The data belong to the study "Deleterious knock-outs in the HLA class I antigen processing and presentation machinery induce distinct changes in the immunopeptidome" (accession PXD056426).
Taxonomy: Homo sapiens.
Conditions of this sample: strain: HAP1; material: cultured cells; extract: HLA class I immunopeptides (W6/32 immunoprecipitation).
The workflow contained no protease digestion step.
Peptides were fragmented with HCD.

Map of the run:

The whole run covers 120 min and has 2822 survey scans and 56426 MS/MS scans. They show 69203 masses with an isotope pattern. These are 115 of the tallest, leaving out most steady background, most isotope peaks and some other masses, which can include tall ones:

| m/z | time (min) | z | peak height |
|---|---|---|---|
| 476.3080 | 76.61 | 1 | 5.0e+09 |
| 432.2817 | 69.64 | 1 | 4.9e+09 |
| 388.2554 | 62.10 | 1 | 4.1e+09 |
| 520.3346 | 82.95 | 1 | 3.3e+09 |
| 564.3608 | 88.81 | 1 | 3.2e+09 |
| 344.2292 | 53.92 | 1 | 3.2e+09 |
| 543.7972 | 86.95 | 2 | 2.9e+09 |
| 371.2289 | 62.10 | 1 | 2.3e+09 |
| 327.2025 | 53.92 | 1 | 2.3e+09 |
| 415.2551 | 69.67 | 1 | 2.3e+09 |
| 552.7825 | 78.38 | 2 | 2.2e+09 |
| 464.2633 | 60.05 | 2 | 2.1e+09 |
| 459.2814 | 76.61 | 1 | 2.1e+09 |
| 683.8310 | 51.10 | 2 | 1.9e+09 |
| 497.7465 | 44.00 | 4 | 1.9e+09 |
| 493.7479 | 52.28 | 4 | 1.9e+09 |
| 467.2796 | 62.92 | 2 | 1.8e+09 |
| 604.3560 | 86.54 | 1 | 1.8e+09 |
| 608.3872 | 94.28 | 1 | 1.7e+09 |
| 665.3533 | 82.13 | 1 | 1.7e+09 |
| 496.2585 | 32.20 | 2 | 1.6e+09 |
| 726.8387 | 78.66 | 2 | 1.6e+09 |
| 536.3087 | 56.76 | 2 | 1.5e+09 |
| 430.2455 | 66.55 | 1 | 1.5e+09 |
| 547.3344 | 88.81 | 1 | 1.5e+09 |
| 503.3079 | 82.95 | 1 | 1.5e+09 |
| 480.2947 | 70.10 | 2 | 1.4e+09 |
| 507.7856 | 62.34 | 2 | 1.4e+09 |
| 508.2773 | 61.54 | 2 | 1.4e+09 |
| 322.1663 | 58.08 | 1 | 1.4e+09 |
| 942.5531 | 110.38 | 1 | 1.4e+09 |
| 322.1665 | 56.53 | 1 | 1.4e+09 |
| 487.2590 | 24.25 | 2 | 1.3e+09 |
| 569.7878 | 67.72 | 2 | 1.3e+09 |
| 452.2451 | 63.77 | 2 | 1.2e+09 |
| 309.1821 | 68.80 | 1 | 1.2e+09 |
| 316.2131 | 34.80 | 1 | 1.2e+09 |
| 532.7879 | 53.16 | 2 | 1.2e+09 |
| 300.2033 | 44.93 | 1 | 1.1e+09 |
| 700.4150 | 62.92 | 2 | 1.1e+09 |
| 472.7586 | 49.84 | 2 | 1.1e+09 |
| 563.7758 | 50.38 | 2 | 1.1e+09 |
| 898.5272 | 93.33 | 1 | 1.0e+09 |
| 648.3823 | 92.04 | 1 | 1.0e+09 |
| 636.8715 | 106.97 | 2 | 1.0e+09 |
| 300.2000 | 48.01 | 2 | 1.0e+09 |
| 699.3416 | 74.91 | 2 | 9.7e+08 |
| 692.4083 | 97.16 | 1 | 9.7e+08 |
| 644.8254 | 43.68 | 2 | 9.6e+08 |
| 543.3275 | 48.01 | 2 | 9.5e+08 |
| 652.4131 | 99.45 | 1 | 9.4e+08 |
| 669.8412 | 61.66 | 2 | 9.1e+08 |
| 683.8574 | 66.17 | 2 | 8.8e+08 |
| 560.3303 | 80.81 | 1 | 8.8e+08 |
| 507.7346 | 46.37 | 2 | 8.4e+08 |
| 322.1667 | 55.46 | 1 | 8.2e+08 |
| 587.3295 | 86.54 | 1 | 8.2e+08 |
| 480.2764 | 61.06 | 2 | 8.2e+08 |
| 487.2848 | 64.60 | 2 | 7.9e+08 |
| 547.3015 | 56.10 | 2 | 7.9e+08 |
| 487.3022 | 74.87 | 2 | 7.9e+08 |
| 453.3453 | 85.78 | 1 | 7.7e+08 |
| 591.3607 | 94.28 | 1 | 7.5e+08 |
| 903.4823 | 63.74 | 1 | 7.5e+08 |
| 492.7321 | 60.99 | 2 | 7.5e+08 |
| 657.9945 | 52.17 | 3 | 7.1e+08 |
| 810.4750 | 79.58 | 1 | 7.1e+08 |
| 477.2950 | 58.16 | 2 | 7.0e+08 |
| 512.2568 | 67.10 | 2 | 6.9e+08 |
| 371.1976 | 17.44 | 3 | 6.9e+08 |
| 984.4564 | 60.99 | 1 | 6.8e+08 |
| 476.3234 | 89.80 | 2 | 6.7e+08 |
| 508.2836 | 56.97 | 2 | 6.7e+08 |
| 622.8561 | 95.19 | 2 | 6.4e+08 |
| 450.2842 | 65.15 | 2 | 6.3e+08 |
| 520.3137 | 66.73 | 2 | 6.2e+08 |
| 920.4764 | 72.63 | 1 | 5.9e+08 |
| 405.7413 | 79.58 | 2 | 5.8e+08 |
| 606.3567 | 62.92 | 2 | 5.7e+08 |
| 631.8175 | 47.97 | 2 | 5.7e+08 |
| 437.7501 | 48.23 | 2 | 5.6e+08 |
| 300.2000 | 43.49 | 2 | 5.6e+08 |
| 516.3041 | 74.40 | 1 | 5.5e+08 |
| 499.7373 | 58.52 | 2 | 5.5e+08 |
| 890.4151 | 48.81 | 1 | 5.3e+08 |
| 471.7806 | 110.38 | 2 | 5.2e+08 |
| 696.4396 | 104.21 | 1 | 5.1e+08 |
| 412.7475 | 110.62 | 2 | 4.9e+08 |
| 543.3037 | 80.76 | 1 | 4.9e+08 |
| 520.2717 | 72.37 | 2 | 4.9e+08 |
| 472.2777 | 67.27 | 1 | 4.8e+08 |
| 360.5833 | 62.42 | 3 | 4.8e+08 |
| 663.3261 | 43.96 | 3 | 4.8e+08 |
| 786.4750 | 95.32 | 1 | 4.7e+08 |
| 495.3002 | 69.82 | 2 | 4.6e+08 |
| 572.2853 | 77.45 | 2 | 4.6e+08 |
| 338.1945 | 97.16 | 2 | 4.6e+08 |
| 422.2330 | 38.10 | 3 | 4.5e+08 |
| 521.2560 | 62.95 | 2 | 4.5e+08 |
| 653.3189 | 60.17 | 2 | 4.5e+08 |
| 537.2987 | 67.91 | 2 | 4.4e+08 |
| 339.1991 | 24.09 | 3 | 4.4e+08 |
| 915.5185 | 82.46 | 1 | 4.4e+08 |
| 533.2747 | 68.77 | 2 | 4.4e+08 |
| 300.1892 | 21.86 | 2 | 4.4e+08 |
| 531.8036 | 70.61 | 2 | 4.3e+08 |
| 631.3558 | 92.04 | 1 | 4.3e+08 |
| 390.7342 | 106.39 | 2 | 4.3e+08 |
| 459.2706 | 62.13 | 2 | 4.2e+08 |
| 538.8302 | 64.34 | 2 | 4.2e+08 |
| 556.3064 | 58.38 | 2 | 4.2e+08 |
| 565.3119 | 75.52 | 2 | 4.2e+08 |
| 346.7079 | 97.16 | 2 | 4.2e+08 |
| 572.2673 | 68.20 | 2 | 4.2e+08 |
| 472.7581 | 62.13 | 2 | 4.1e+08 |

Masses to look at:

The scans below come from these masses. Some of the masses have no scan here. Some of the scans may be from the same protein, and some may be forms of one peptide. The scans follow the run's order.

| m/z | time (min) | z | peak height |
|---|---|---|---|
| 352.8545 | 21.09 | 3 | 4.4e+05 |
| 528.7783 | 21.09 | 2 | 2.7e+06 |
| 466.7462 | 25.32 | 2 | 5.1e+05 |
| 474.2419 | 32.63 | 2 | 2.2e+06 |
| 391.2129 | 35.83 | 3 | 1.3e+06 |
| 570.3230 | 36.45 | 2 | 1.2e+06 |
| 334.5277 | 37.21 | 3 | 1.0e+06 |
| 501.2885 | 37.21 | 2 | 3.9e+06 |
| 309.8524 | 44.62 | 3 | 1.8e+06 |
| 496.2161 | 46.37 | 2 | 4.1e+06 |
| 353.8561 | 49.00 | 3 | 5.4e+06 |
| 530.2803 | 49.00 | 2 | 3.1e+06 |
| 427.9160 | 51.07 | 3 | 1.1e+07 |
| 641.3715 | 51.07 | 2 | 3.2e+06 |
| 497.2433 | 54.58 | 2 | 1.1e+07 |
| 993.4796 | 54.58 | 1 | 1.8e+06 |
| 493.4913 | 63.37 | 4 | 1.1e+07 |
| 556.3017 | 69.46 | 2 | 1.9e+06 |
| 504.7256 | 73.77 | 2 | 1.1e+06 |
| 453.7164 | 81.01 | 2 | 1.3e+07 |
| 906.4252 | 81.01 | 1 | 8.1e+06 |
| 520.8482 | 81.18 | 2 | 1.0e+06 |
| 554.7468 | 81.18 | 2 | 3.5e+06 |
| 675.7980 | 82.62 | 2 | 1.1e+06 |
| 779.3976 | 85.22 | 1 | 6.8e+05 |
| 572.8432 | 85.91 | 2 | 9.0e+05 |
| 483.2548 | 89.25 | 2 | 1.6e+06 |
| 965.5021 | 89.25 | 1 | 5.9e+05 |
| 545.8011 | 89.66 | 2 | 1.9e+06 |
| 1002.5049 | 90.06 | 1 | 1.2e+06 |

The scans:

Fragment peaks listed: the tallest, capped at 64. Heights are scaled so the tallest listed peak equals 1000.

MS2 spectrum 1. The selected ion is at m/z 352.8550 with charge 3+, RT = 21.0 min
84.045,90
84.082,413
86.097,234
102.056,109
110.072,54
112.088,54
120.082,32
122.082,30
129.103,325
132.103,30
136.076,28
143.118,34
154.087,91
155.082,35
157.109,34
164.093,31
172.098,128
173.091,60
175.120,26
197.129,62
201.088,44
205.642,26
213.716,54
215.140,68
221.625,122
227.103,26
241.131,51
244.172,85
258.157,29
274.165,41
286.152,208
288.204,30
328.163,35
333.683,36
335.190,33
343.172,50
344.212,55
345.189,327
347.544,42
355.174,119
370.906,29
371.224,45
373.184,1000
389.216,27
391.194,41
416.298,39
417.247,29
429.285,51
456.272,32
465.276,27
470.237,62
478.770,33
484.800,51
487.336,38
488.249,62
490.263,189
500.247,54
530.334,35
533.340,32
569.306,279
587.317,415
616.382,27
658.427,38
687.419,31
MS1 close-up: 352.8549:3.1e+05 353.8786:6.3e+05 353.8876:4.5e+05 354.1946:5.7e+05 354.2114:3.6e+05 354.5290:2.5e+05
Peaks accounted for: y(3) (389.216), y(4) (490.263), y(5) (587.317), b(2) (286.152), b(3) (373.184), b(4) (470.237), y(5)-H2O (569.306), y(6)-H2O^2 (333.683), b(3)-H2O (355.174), a(2) (258.157), a(3) (345.189), E-H2O immonium (84.045), E immonium (102.056), R-NH3 immonium (112.088)
Sequence: RESPPTRDV (confidence 0.99)
From: Pericentrin (PCNT, O95613)

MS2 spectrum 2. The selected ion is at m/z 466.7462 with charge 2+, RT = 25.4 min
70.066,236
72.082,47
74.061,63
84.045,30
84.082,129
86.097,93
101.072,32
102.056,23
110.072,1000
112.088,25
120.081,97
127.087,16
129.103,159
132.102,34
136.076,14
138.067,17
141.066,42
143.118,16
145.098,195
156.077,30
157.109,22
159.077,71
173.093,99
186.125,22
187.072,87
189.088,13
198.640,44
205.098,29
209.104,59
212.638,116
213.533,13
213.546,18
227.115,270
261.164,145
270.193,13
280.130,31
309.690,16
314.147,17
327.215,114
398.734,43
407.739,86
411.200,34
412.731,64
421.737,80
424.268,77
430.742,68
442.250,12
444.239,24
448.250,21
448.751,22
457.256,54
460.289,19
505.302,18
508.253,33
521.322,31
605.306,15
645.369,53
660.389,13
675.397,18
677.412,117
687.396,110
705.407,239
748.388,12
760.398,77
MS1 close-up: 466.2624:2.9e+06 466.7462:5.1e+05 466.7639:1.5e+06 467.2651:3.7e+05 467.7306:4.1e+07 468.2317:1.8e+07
Peaks accounted for: y(1) (132.102), y(4) (460.289), y(6) (645.369), y(7) (760.398), b(2) (173.093), a(1) (74.061), a(2) (145.098), Q-NH3 immonium (84.045), L/I immonium (86.097), Q immonium (101.072), R-NH3 immonium (112.088)
Sequence: TADGQTRAL (confidence 0.90)
From: Chromodomain-helicase-DNA-binding protein 7 (CHD7, Q9P2D1)
Probably co-isolated: RLGPPPSHA (2+), giving y(2) (227.115), b(2) (270.193), y(3) (314.147), b(3) (327.215), y(4) (411.200), b(4) (424.268), y(5) (508.253), b(5) (521.322), y(6) (605.306), b(7) (705.407)

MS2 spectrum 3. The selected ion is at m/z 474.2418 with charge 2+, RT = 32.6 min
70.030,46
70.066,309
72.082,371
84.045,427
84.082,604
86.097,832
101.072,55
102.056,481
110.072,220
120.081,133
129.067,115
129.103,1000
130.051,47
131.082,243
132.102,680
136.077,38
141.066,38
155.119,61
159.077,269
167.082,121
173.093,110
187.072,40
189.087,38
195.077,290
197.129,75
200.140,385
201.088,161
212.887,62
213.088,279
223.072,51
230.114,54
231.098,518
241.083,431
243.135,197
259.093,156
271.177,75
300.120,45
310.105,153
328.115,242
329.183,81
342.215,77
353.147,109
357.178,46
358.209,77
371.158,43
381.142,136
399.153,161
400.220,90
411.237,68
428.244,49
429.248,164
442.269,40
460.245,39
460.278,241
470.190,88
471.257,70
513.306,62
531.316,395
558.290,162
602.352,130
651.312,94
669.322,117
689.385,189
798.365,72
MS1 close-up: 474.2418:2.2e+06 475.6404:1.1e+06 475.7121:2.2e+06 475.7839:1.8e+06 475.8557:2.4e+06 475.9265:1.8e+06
Peaks accounted for: y(1) (132.102), y(4) (460.278), y(5) (531.316), y(6) (602.352), y(7) (689.385), b(2) (259.093), y(2)-H2O (243.135), y(4)-H2O (442.269), y(5)-H2O (513.306), b(2)-H2O (241.083), b(3)-H2O (328.115), b(4)-H2O (399.153), b(5)-H2O (470.190), b(7)-H2O (669.322), b(8)-H2O (798.365), a(1) (102.056), a(2) (231.098), internal SA-CO (131.082), internal SA-H2O (141.066), internal SA (159.077), internal AE-CO (173.093), internal AK (200.140), internal AE (201.088), internal SAA (230.114), internal AAK (271.177), internal KAE (329.183), internal AAKA (342.215), internal SAAK (358.209), internal AKAE (400.220), E-H2O immonium (84.045), K-NH3 immonium (84.082), L/I immonium (86.097)
Sequence: EESAAKAEL (confidence 0.98)
From: Pericentrin (PCNT, O95613)

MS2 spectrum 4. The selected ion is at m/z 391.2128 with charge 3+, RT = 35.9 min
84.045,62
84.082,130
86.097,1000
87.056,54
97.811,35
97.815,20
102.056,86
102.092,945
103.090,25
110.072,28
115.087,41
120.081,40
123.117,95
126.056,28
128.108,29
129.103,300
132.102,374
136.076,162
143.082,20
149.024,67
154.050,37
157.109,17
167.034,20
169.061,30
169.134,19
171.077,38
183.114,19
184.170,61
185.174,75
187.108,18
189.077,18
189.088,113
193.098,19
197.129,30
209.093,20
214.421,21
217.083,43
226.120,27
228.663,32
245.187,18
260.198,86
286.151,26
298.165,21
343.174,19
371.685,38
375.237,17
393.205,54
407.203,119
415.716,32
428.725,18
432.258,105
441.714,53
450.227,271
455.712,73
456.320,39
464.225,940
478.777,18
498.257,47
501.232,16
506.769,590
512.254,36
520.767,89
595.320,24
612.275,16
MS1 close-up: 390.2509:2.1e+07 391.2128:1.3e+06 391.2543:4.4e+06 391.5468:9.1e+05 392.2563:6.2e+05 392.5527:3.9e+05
Peaks accounted for: y(1) (132.102), y(2) (245.187), b(2) (286.151), b(5)^2 (343.174), b(6)^2 (371.685), b(7)^2 (407.203), b(8)^2 (464.225), b(9)^2 (520.767), b(8)-NH3^2 (455.712), b(9)-NH3^2 (512.254), E-H2O immonium (84.045), L/I immonium (86.097), N immonium (87.056), E immonium (102.056)
Sequence: RENREGANLL (confidence 0.99)
From: Pericentrin (PCNT, O95613)

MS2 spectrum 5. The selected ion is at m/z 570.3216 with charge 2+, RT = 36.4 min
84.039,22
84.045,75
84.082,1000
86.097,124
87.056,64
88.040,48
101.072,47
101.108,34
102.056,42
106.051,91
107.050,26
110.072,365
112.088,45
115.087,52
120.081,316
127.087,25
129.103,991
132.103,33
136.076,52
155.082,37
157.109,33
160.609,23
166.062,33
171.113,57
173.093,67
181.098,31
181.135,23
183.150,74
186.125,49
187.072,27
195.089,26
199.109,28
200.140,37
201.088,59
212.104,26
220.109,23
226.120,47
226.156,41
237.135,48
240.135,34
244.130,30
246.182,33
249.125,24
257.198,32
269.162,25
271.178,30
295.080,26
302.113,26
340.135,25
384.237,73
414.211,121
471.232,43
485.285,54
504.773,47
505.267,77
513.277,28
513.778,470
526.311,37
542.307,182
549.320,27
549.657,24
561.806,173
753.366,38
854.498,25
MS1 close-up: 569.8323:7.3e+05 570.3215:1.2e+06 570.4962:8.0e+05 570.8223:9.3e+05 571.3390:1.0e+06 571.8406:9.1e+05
Peaks accounted for: none
Sequence: no reliable match

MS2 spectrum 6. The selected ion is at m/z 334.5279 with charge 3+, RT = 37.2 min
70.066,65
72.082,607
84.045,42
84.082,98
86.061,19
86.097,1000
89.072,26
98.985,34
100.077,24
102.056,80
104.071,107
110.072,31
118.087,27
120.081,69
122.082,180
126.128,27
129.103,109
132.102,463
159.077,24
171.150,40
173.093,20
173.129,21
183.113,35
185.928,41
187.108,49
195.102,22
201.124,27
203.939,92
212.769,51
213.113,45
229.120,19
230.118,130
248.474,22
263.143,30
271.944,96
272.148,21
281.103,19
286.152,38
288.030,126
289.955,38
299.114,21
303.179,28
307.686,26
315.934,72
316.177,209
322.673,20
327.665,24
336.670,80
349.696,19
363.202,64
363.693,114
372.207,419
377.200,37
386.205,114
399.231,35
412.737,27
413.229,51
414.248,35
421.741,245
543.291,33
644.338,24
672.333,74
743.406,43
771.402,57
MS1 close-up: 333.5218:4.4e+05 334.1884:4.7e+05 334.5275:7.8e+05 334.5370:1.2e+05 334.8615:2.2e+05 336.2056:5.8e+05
Peaks accounted for: y(1) (132.102), b(2) (286.152), b(3) (414.248), b(4) (543.291), b(4)^2 (272.148), b(5) (672.333), b(5)^2 (336.670), b(6) (771.402), b(6)^2 (386.205), b(4)-H2O^2 (263.143), b(5)-H2O^2 (327.665), b(6)-H2O^2 (377.200), a(5) (644.338), a(6) (743.406), internal EV-CO (201.124), internal EV (229.120), V immonium (72.082), E-H2O immonium (84.045), K-NH3 immonium (84.082), L/I immonium (86.097), E immonium (102.056)
Sequence: REKEEVVL (confidence 0.90)
From: Pericentrin (PCNT, O95613)

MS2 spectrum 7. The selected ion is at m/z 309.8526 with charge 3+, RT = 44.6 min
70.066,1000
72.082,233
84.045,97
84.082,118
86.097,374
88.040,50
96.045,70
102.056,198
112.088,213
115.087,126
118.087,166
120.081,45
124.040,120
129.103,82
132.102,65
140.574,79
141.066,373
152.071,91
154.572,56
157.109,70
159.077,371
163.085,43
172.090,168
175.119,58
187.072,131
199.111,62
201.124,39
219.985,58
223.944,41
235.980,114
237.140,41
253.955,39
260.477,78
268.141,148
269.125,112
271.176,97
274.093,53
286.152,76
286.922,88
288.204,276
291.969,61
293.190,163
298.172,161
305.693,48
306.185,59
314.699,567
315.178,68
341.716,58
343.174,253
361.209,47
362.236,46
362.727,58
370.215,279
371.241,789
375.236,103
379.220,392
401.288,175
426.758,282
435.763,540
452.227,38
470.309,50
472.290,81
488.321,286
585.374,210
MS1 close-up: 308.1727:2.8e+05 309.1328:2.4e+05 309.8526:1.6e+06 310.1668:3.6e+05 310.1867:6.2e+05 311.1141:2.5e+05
Peaks accounted for: y(1) (132.102), y(2) (288.204), y(3) (401.288), y(4) (488.321), y(5) (585.374), y(5)^2 (293.190), y(6)^2 (371.241), y(7)^2 (435.763), b(2) (187.072), b(3) (343.174), b(3)^2 (172.090), y(2)-NH3 (271.176), y(4)-H2O (470.309), y(6)-H2O^2 (362.236), y(6)-NH3^2 (362.727), y(7)-H2O^2 (426.758), b(3)-H2O^2 (163.085), a(2) (159.077), a(3) (315.178), internal SL (201.124), internal ER-H2O (268.141), internal ER (286.152), P immonium (70.066), E-H2O immonium (84.045), L/I immonium (86.097), E immonium (102.056), R-NH3 immonium (112.088)
Sequence: GERPSLRL (confidence 0.98)
From: Eukaryotic translation initiation factor 3 subunit M (EIF3M, Q7L2H7)

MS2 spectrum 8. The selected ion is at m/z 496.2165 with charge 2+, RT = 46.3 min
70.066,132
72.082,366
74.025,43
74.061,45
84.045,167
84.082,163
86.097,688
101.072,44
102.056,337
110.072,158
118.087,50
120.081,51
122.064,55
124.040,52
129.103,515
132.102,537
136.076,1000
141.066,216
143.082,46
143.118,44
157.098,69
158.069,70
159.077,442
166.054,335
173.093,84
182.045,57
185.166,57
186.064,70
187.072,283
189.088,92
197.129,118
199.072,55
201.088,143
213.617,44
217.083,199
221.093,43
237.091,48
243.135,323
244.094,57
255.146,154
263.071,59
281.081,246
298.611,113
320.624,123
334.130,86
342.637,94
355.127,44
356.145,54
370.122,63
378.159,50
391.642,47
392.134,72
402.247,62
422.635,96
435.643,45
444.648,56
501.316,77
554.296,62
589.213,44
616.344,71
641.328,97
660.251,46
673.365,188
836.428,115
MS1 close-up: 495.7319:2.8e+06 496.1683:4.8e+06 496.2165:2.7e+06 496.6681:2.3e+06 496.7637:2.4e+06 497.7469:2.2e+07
Peaks accounted for: y(1) (132.102), b(2) (217.083), b(5) (589.213), b(6) (660.251), y(2)-H2O (243.135), b(2)-H2O (199.072), a(2) (189.088), E-H2O immonium (84.045), L/I immonium (86.097), Q immonium (101.072), E immonium (102.056)
Sequence: SEEDQAAEL (confidence 0.98)
From: Eukaryotic translation initiation factor 3 subunit M (EIF3M, Q7L2H7)

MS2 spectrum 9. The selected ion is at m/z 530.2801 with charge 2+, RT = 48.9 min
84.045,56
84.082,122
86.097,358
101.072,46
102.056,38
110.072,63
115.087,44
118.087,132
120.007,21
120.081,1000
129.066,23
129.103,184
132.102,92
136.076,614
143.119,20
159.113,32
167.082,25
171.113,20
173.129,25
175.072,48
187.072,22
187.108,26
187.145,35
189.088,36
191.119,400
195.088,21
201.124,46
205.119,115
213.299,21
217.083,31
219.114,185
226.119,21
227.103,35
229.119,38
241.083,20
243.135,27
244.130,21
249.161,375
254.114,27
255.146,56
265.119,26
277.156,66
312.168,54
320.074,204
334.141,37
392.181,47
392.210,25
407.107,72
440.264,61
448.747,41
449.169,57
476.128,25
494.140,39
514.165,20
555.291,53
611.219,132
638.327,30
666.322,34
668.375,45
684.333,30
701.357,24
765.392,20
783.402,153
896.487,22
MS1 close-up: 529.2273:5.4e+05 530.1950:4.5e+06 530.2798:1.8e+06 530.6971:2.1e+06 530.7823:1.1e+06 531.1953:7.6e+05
Peaks accounted for: y(1) (118.087), y(2) (255.146), y(3) (312.168), y(4) (440.264), y(5) (555.291), y(6) (668.375), y(7) (783.402), y(8) (896.487), y(8)^2 (448.747), b(2) (277.156), b(3) (392.181), y(7)-H2O (765.392), a(2) (249.161), K-NH3 immonium (84.082), L/I immonium (86.097), H immonium (110.072), Y immonium (136.076)
Sequence: YLDIDKGHV (confidence 0.99)
From: ATP-dependent RNA helicase DDX1 (DDX1, Q92499)

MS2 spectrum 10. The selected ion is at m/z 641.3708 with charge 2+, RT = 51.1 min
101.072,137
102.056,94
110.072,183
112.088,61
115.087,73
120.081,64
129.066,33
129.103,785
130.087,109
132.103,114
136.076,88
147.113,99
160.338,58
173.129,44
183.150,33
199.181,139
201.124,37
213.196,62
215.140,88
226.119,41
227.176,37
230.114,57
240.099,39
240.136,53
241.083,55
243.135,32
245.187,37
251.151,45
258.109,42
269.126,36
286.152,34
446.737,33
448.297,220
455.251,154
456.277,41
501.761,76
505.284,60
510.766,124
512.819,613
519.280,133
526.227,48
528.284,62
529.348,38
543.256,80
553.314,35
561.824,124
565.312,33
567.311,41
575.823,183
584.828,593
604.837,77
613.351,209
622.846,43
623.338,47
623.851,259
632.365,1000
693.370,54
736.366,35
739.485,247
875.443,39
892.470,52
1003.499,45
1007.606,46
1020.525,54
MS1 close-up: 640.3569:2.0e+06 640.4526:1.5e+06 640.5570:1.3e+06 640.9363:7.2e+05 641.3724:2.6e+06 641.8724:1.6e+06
Peaks accounted for: y(1) (132.103), y(2) (245.187), y(4) (529.348), y(6) (739.485), y(7)^2 (448.297), y(8)^2 (512.819), b(2) (258.109), b(4) (543.256), b(7)^2 (455.251), b(8)^2 (519.280), b(9)^2 (575.823), y(2)-H2O (227.176), y(8)-NH3 (1007.606), b(2)-H2O (240.099), b(2)-NH3 (241.083), b(4)-NH3 (526.227), b(6)-NH3 (736.366), b(7)-NH3 (892.470), b(7)-NH3^2 (446.737), b(8)-NH3 (1020.525), b(8)-NH3^2 (510.766), b(9)-NH3^2 (567.311), a(1) (101.072), a(2) (230.114), precursor-H2O^2 (632.365), internal ER (286.152), E immonium (102.056), R-NH3 immonium (112.088)
Sequence: QEERPIRQIL (confidence 0.99)
From: Eukaryotic translation initiation factor 3 subunit K (EIF3K, Q9UBQ5)

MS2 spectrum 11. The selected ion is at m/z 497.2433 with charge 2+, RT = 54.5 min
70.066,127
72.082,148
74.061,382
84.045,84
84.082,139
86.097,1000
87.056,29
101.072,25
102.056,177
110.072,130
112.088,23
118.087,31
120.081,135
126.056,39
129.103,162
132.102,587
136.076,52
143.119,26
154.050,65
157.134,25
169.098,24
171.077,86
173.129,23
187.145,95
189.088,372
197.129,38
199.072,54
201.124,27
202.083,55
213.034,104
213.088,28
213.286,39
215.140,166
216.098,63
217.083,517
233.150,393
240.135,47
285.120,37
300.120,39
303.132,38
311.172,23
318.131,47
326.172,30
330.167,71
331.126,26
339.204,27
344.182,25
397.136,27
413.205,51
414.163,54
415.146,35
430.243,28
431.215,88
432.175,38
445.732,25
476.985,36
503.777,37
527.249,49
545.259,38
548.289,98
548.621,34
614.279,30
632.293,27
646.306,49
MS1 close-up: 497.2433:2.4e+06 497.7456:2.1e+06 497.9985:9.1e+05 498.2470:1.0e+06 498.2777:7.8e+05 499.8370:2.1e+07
Peaks accounted for: y(1) (132.102), y(2) (233.150), b(2) (217.083), b(3) (330.167), b(4) (431.215), b(5) (545.259), b(6) (632.293), y(2)-H2O (215.140), y(3)-H2O (344.182), y(6)-H2O (646.306), b(2)-H2O (199.072), b(4)-H2O (413.205), b(5)-H2O (527.249), b(6)-H2O (614.279), a(2) (189.088), internal NS (202.083), internal TN (216.098), internal TNS-H2O (285.120), internal SET-H2O (300.120), internal TNS (303.132), internal SET (318.131), internal NSE (331.126), internal TNSE (432.175), T immonium (74.061), E-H2O immonium (84.045), L/I immonium (86.097), N immonium (87.056), E immonium (102.056)
Sequence: SEITNSETL (confidence 0.99)
From: Serine-protein kinase ATM (ATM, Q13315)

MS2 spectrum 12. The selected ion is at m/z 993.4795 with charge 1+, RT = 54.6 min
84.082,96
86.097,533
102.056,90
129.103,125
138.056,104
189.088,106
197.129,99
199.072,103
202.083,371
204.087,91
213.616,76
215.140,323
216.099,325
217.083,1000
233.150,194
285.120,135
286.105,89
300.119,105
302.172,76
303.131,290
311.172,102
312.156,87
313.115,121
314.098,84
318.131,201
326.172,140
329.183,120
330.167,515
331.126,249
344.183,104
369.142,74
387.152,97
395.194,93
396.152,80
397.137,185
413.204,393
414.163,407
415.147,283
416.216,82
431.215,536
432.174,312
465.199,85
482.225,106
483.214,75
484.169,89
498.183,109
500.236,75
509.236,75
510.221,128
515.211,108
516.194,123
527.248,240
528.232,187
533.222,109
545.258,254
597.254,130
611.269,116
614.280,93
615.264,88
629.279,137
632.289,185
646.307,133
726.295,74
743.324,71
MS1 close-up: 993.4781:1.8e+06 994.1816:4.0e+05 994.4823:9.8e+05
Same neutral mass as scan 11, in a different charge state and at about the same time. The peaks in common include that scan's b(2), b(3), b(4), b(5), b(6) and y(2).
Peaks accounted for: y(2) (233.150), b(2) (217.083), b(3) (330.167), b(4) (431.215), b(5) (545.258), b(6) (632.289), y(2)-H2O (215.140), y(3)-H2O (344.183), y(6)-H2O (646.307), b(4)-H2O (413.204), b(5)-H2O (527.248), b(5)-NH3 (528.232), b(6)-H2O (614.280), b(6)-NH3 (615.264), b(7)-H2O (743.324), a(2) (189.088), a(3) (302.172), internal NS (202.083), internal TN (216.099), internal TNS-H2O (285.120), internal SET-H2O (300.119), internal TNS (303.131), internal ITN-H2O (311.172), internal NSE-H2O (313.115), internal SET (318.131), internal ITN (329.183), internal NSE (331.126), internal ITNS (416.216), internal TNSE (432.174), L/I immonium (86.097), E immonium (102.056)
Sequence: SEITNSETL (confidence 0.99)
From: Serine-protein kinase ATM (ATM, Q13315)

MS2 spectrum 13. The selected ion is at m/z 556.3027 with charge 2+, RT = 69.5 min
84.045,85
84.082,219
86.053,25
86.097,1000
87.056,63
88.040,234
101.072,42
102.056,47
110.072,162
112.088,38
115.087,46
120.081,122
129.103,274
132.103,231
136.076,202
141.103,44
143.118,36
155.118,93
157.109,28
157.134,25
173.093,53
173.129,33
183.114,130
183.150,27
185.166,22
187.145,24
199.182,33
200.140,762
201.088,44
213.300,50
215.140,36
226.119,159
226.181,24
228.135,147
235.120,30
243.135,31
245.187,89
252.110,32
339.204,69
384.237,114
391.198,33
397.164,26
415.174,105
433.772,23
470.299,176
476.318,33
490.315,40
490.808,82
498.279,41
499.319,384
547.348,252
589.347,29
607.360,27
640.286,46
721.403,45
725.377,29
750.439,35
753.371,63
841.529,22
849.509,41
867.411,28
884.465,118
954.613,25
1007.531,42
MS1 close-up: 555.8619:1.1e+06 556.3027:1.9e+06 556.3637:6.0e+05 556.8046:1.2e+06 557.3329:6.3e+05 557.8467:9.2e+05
Peaks accounted for: y(1) (132.103), y(2) (245.187), y(4) (470.299), y(5) (607.360), y(6) (721.403), y(7) (884.465), b(2) (228.135), b(3) (391.198), b(7) (867.411), a(1) (87.056), a(2) (200.140), internal PQ (226.119), internal HP (235.120), internal NH (252.110), internal PQL (339.204), internal YNH (415.174), Q-NH3 immonium (84.045), L/I immonium (86.097), Q immonium (101.072), H immonium (110.072), Y immonium (136.076)
Sequence: NLYNHPQLI (confidence 0.99)
From: Protein LTV1 homolog (LTV1, Q96GA3)
Probably co-isolated: RLNNIRVLL (2+), giving b(3) (384.237), b(4) (498.279), y(7) (841.529), y(8) (954.613)

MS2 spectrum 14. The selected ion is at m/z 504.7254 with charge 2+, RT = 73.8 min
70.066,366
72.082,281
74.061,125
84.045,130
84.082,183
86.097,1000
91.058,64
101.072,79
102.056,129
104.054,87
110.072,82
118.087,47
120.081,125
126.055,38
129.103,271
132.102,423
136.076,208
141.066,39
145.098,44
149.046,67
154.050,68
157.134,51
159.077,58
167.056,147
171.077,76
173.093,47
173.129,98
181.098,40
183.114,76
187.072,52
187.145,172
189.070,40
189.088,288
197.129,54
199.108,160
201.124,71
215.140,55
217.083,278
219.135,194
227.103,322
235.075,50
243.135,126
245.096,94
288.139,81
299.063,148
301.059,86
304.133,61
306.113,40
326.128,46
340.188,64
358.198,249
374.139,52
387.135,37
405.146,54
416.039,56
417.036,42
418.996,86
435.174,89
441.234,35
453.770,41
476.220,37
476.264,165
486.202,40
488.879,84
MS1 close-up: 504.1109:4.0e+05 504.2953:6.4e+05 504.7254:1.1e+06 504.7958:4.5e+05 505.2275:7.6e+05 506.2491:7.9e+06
Peaks accounted for: y(1) (132.102), y(3) (358.198), b(2) (217.083), b(4) (405.146), y(2)-H2O (243.135), y(3)-H2O (340.188), y(4)-CH4SO (441.234), b(4)-H2O (387.135), b(5)-H2O (486.202), a(2) (189.088), internal MG (189.070), internal PE-CO (199.108), internal PE (227.103), internal M[+15.9949]P (245.096), internal MGV (288.139), internal GVM[+15.9949] (304.133), internal M[+15.9949]PE (374.139), internal MGVM[+15.9949] (435.174), P immonium (70.066), V immonium (72.082), E-H2O immonium (84.045), L/I immonium (86.097), E immonium (102.056), M immonium (104.054)
Sequence: SEMGVM[+15.9949]PEI (confidence 0.95)
From: ATP-dependent RNA helicase DDX1 (DDX1, Q92499)

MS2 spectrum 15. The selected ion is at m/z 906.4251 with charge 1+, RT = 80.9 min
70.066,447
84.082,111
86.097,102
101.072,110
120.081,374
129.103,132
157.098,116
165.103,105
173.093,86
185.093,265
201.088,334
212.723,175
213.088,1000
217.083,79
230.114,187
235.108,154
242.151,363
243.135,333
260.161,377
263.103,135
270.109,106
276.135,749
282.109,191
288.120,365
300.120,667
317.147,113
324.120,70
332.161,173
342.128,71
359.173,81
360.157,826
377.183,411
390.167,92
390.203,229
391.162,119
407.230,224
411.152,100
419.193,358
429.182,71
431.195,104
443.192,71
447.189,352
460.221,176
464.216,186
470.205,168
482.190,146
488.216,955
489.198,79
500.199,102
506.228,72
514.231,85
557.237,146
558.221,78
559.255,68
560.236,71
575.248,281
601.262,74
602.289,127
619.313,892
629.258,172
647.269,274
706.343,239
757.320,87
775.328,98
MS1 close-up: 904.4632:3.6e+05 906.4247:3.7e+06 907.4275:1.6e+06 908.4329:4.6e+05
Peaks accounted for: y(2) (260.161), y(3) (407.230), y(5) (619.313), y(6) (706.343), b(2) (201.088), b(3) (288.120), b(5) (500.199), b(6) (647.269), b(7) (775.328), y(2)-H2O (242.151), y(5)-NH3 (602.289), b(5)-H2O (482.190), b(6)-H2O (629.258), b(7)-H2O (757.320), a(2) (173.093), internal SPD-H2O (282.109), internal SPD (300.120), internal PDF (360.157), internal DFQ (391.162), internal SPDF (447.189), internal PDFQ (488.216), P immonium (70.066), L/I immonium (86.097), Q immonium (101.072), F immonium (120.081)
Sequence: AESPDFQL (confidence 0.98)
From: Chromodomain-helicase-DNA-binding protein 7 (CHD7, Q9P2D1)

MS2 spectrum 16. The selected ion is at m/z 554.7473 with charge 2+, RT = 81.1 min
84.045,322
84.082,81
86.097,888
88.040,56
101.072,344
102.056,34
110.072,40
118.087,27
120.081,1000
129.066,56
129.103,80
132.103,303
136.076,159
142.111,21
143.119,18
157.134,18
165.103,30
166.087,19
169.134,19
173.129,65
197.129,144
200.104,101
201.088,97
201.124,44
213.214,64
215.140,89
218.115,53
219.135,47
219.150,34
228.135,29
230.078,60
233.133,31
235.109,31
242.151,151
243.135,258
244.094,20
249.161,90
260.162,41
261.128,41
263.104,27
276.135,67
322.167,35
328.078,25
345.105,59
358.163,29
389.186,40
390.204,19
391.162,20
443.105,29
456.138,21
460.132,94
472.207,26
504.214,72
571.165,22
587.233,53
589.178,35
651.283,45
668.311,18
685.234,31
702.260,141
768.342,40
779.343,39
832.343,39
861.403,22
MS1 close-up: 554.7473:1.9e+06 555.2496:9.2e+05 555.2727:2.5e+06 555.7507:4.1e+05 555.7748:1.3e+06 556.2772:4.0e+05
Peaks accounted for: y(1) (132.103), y(2) (260.162), b(2) (243.135), b(3) (358.163), b(4) (472.207), b(5) (587.233), b(6) (702.260), y(2)-H2O (242.151), y(3)-NH3 (390.204), b(6)-NH3 (685.234), a(2) (215.140), internal DN (230.078), internal DF-CO (235.109), internal DF (263.104), internal FQ (276.135), internal DND (345.105), internal DFQ (391.162), internal DNDD (460.132), E-H2O immonium (84.045), L/I immonium (86.097), D immonium (88.040), Q immonium (101.072), E immonium (102.056), F immonium (120.081)
Sequence: IEDNDDFQL (confidence 0.99)
From: Shugoshin 2 (SGO2, Q562F6)

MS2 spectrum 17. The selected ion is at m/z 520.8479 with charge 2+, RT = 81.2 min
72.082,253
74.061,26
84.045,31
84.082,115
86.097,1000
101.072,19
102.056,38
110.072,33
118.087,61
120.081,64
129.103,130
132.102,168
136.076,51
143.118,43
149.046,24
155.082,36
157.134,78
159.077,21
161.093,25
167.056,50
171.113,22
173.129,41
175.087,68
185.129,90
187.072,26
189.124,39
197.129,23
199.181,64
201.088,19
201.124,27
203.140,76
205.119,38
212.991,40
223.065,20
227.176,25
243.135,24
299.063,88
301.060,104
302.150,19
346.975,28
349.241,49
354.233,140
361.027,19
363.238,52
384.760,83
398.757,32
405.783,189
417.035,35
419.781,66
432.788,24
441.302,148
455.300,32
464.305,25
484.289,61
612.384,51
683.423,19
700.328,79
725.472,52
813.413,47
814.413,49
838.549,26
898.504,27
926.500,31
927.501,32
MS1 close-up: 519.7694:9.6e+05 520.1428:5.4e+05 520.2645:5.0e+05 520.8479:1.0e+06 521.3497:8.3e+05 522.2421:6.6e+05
Peaks accounted for: y(1) (132.102), y(2) (203.140), b(5) (612.384), b(6) (725.472), b(6)^2 (363.238), b(7) (838.549), b(7)^2 (419.781), b(8)^2 (455.300), y(2)-H2O (185.129), b(6)-H2O^2 (354.233), internal KIQN (484.289), Q-NH3 immonium (84.045), K-NH3 immonium (84.082), L/I immonium (86.097), Q immonium (101.072)
Sequence: KKIQNLLAL (confidence 0.30) or RIVDKLLAL (confidence 0.15) or LGRTALLIAI (confidence 0.10) or TRLLQILAI (confidence 0.05)
More than one peptide fits the precursor and some of the fragments.

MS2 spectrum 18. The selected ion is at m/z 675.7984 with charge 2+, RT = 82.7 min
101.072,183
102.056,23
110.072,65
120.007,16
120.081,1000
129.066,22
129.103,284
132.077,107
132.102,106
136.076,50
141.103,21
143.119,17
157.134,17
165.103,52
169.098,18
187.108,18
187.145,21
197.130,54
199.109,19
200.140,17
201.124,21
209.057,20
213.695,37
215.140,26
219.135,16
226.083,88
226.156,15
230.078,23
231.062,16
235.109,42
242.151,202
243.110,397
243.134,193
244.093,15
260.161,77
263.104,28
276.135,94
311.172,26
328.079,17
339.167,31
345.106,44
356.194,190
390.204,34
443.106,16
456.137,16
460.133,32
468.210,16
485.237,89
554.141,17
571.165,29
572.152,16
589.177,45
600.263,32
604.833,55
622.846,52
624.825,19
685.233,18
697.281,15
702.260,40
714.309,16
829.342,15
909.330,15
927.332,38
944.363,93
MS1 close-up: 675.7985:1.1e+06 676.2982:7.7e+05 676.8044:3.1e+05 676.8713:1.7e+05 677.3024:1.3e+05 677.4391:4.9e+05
Relative to scan 16, this peptide measures about 242.10 Da heavier. Recurring here: scan 16's y(1) and y(2). Moved by the same mass: scan 16's b(2) to 485.237 (b(4) here), b(3) to 600.263 (b(5) here), b(4) to 714.309 (b(6) here), b(5) to 829.342 (b(7) here), b(6) to 944.363 (b(8) here).
Peaks accounted for: y(1) (132.102), y(2) (260.161), b(2) (243.110), b(3) (356.194), b(4) (485.237), b(5) (600.263), b(6) (714.309), b(7) (829.342), b(8) (944.363), y(2)-H2O (242.151), y(2)-NH3 (243.134), y(3)-NH3 (390.204), b(2)-NH3 (226.083), b(3)-NH3 (339.167), b(4)-NH3 (468.210), b(6)-NH3 (697.281), b(8)-NH3 (927.332), internal DN (230.078), internal DD (231.062), internal DF-CO (235.109), internal DF (263.104), internal FQ (276.135), internal DND (345.106), internal DNDD (460.133), Q immonium (101.072), E immonium (102.056), F immonium (120.081)
Sequence: NQIEDNDDFQL (confidence 0.99)
From: Shugoshin 2 (SGO2, Q562F6)

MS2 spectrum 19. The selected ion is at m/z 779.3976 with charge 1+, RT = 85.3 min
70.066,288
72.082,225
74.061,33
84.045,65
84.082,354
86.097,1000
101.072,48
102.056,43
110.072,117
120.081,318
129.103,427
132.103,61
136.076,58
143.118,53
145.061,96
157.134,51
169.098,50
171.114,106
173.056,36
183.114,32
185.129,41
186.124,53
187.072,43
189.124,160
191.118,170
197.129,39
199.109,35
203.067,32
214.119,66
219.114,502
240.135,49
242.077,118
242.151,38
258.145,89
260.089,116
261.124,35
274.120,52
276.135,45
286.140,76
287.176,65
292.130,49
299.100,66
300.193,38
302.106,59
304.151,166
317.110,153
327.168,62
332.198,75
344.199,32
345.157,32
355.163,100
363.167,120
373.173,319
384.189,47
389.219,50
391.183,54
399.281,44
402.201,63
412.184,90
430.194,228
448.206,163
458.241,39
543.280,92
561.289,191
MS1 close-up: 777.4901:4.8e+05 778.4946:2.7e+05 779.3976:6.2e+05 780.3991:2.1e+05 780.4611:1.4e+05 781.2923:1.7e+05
Peaks accounted for: y(1) (132.103), y(2) (189.124), y(3) (304.151), y(4) (391.183), y(5) (448.206), y(6) (561.289), b(2) (219.114), b(3) (332.198), b(4) (389.219), y(2)-H2O (171.114), y(3)-H2O (286.140), y(4)-H2O (373.173), y(5)-H2O (430.194), y(6)-H2O (543.280), b(5)-H2O (458.241), a(2) (191.118), internal GS (145.061), internal AI-CO (157.134), internal DG (173.056), internal AI (185.129), internal SD (203.067), internal IGS-H2O (240.135), internal GSD-H2O (242.077), internal AIG (242.151), internal IGS (258.145), internal GSD (260.089), internal GSDG (317.110), L/I immonium (86.097), F immonium (120.081)
Sequence: FAIGSDGL (confidence 0.99)
From: ATP-dependent RNA helicase DDX1 (DDX1, Q92499)

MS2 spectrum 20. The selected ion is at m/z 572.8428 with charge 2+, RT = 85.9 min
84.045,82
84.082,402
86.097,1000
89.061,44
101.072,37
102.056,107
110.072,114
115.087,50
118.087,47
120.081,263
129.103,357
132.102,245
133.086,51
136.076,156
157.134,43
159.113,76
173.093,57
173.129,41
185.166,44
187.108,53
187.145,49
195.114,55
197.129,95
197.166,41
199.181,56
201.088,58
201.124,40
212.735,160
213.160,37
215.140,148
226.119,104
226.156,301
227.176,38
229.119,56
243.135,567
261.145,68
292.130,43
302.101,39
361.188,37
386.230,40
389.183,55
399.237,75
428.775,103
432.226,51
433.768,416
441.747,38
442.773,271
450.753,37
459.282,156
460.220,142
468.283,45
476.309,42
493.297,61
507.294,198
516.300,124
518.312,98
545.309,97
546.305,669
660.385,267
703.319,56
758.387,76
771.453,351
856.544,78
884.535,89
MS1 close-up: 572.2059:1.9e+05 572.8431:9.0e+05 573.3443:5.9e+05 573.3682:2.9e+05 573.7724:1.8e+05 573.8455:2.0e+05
Peaks accounted for: y(1) (132.102), y(2) (261.145), b(3) (399.237), b(4) (546.305), b(6) (771.453), b(6)^2 (386.230), b(7) (884.535), b(7)^2 (442.773), b(8)^2 (507.294), y(2)-H2O (243.135), b(7)-H2O^2 (433.768), a(4) (518.312), a(7) (856.544), internal PK (226.156), internal PKLE (468.283), E-H2O immonium (84.045), K-NH3 immonium (84.082), L/I immonium (86.097), E immonium (102.056), F immonium (120.081)
Sequence: RELFPKLEL (confidence 0.99)
From: Cohesin subunit SA-1 (STAG1, Q8WVM7)

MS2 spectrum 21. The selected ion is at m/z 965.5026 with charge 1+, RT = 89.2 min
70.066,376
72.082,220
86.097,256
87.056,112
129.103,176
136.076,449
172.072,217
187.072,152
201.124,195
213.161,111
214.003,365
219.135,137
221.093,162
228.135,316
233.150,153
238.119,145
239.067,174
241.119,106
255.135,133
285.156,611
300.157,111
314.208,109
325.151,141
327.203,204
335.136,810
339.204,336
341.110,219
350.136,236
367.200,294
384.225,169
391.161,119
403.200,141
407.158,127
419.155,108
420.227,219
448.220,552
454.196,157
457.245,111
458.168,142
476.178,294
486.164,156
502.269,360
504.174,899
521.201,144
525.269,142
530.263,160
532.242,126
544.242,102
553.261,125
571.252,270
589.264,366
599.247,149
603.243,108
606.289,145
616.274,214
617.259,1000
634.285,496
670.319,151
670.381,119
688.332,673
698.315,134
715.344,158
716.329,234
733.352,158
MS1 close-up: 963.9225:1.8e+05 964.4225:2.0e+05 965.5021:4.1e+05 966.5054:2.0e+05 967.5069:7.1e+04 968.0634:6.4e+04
Peaks accounted for: y(2) (233.150), b(2) (187.072), b(3) (350.136), b(4) (407.158), b(5) (521.201), b(6) (634.285), b(7) (733.352), y(3)-H2O (314.208), b(5)-NH3 (504.174), b(6)-H2O (616.274), b(6)-NH3 (617.259), b(7)-H2O (715.344), b(7)-NH3 (716.329), a(6) (606.289), internal GNL (285.156), internal NLV (327.203), internal YGN (335.136), internal GNLV (384.225), internal YGNL (448.220), V immonium (72.082), L/I immonium (86.097), N immonium (87.056), Y immonium (136.076)
Sequence: GEYGNLVTI (confidence 0.95)
From: Serine-protein kinase ATM (ATM, Q13315)

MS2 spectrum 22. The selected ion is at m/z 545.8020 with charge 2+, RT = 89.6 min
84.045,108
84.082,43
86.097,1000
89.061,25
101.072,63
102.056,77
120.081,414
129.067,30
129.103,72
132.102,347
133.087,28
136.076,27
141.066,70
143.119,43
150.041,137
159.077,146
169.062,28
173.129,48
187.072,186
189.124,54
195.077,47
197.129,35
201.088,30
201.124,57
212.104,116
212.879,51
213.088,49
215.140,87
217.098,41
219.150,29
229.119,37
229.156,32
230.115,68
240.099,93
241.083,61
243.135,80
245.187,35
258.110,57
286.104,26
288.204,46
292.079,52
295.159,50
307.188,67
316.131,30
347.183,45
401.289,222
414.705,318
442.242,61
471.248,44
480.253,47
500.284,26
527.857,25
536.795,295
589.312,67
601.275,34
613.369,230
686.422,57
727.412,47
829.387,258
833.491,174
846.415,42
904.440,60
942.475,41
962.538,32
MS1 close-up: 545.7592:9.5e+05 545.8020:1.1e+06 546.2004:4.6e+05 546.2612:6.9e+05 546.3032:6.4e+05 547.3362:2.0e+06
Peaks accounted for: y(1) (132.102), y(2) (245.187), y(6) (686.422), y(7) (833.491), y(8) (962.538), b(2) (258.110), b(7) (846.415), b(8)^2 (480.253), b(2)-H2O (240.099), b(2)-NH3 (241.083), b(5)-NH3 (601.275), b(7)-NH3 (829.387), b(7)-H2O^2 (414.705), b(8)-NH3 (942.475), b(8)-H2O^2 (471.248), a(1) (101.072), a(2) (230.115), precursor-H2O^2 (536.795), internal ID-CO (201.124), internal ID (229.119), internal GRID (442.242), E-H2O immonium (84.045), L/I immonium (86.097), E immonium (102.056), F immonium (120.081)
Sequence: QEFGRIDIL (confidence 0.99)
From: Dehydrogenase/reductase SDR family member 7 (DHRS7, Q9Y394)

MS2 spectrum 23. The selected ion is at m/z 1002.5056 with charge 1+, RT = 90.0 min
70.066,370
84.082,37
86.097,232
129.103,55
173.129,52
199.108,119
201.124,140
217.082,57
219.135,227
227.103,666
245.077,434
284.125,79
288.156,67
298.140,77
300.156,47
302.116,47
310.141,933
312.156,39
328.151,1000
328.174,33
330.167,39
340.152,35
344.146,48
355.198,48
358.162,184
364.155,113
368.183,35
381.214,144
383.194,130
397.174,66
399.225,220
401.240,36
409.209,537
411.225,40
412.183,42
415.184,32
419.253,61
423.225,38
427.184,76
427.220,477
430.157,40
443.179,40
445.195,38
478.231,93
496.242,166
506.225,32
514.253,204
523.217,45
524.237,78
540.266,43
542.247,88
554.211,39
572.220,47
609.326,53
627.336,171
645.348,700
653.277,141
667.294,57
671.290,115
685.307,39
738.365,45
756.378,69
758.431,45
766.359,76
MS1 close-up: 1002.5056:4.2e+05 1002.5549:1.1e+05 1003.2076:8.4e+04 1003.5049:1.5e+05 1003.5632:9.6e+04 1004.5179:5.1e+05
Peaks accounted for: y(2) (219.135), y(4) (419.253), y(6) (645.348), y(7) (758.431), b(2) (245.077), b(3) (358.162), b(6) (685.307), y(2)-H2O (201.124), y(4)-H2O (401.240), y(6)-H2O (627.336), b(6)-H2O (667.294), b(7)-H2O (766.359), a(2) (217.082), a(3) (330.167), internal TVS (288.156), internal PET-H2O (310.141), internal PET (328.151), internal PETV (427.220), internal PETVS (514.253), P immonium (70.066), L/I immonium (86.097)
Sequence: DEIPETVSL (confidence 0.99)
From: Protein FAM162A (FAM162A, Q96A26)

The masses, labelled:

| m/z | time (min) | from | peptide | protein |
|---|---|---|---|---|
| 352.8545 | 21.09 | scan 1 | RESPPTRDV | PCNT |
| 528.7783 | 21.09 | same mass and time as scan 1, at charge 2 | RESPPTRDV | PCNT |
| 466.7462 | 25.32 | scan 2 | TADGQTRAL | CHD7 |
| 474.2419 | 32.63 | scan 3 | EESAAKAEL | PCNT |
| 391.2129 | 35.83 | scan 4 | RENREGANLL | PCNT |
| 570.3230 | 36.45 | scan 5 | not assigned | - |
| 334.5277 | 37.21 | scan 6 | REKEEVVL | PCNT |
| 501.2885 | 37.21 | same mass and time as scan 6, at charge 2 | REKEEVVL | PCNT |
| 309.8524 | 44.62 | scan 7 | GERPSLRL | EIF3M |
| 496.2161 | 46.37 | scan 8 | SEEDQAAEL | EIF3M |
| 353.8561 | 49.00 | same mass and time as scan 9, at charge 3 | YLDIDKGHV | DDX1 |
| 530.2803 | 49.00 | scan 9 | YLDIDKGHV | DDX1 |
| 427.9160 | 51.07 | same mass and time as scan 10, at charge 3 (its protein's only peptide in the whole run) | QEERPIRQIL | EIF3K (rests on one peptide) |
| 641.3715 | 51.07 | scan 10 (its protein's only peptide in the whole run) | QEERPIRQIL | EIF3K (rests on one peptide) |
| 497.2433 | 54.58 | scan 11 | SEITNSETL | ATM |
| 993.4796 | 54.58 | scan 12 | SEITNSETL | ATM |
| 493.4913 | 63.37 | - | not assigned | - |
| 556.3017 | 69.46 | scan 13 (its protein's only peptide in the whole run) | NLYNHPQLI | LTV1 (rests on one peptide) |
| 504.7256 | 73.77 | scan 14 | SEMGVM[+15.9949]PEI | DDX1 |
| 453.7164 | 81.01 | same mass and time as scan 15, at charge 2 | AESPDFQL | CHD7 |
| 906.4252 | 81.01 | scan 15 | AESPDFQL | CHD7 |
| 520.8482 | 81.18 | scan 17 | KKIQNLLAL (only a guess) | - |
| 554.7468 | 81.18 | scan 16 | IEDNDDFQL | SGO2 |
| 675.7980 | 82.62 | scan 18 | NQIEDNDDFQL | SGO2 |
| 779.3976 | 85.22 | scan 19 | FAIGSDGL | DDX1 |
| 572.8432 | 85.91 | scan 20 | RELFPKLEL | STAG1 |
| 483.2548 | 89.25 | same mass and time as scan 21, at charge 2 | GEYGNLVTI | ATM |
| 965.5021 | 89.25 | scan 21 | GEYGNLVTI | ATM |
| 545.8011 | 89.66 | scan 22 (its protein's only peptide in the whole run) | QEFGRIDIL | DHRS7 (rests on one peptide) |
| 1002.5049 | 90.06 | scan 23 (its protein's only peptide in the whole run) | DEIPETVSL | FAM162A (rests on one peptide) |

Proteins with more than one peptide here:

- Scans 1, 3, 4 and 6: 4 peptides of Pericentrin (PCNT, O95613). These scans cover residues 312-319, 1132-1141, 1318-1326 and 3247-3255 of its 3336 residues.
- Scans 2 and 15: 2 peptides of Chromodomain-helicase-DNA-binding protein 7 (CHD7, Q9P2D1). These scans cover residues 1275-1282 and 1671-1679 of its 2997 residues.
- Scans 7 and 8: 2 peptides of Eukaryotic translation initiation factor 3 subunit M (EIF3M, Q7L2H7). These scans cover residues 10-18 and 96-103 of its 374 residues.
- Scans 9, 14 and 19: 3 peptides of ATP-dependent RNA helicase DDX1 (DDX1, Q92499). These scans cover residues 5-13, 102-109 and 195-203 of its 740 residues.
- Scans 11, 12 and 21: 2 peptides of Serine-protein kinase ATM (ATM, Q13315). These scans cover residues 707-715 and 2675-2683 of its 3056 residues.
- Scans 16 and 18: 2 peptides of Shugoshin 2 (SGO2, Q562F6). These scans cover residues 346-356 of its 1265 residues.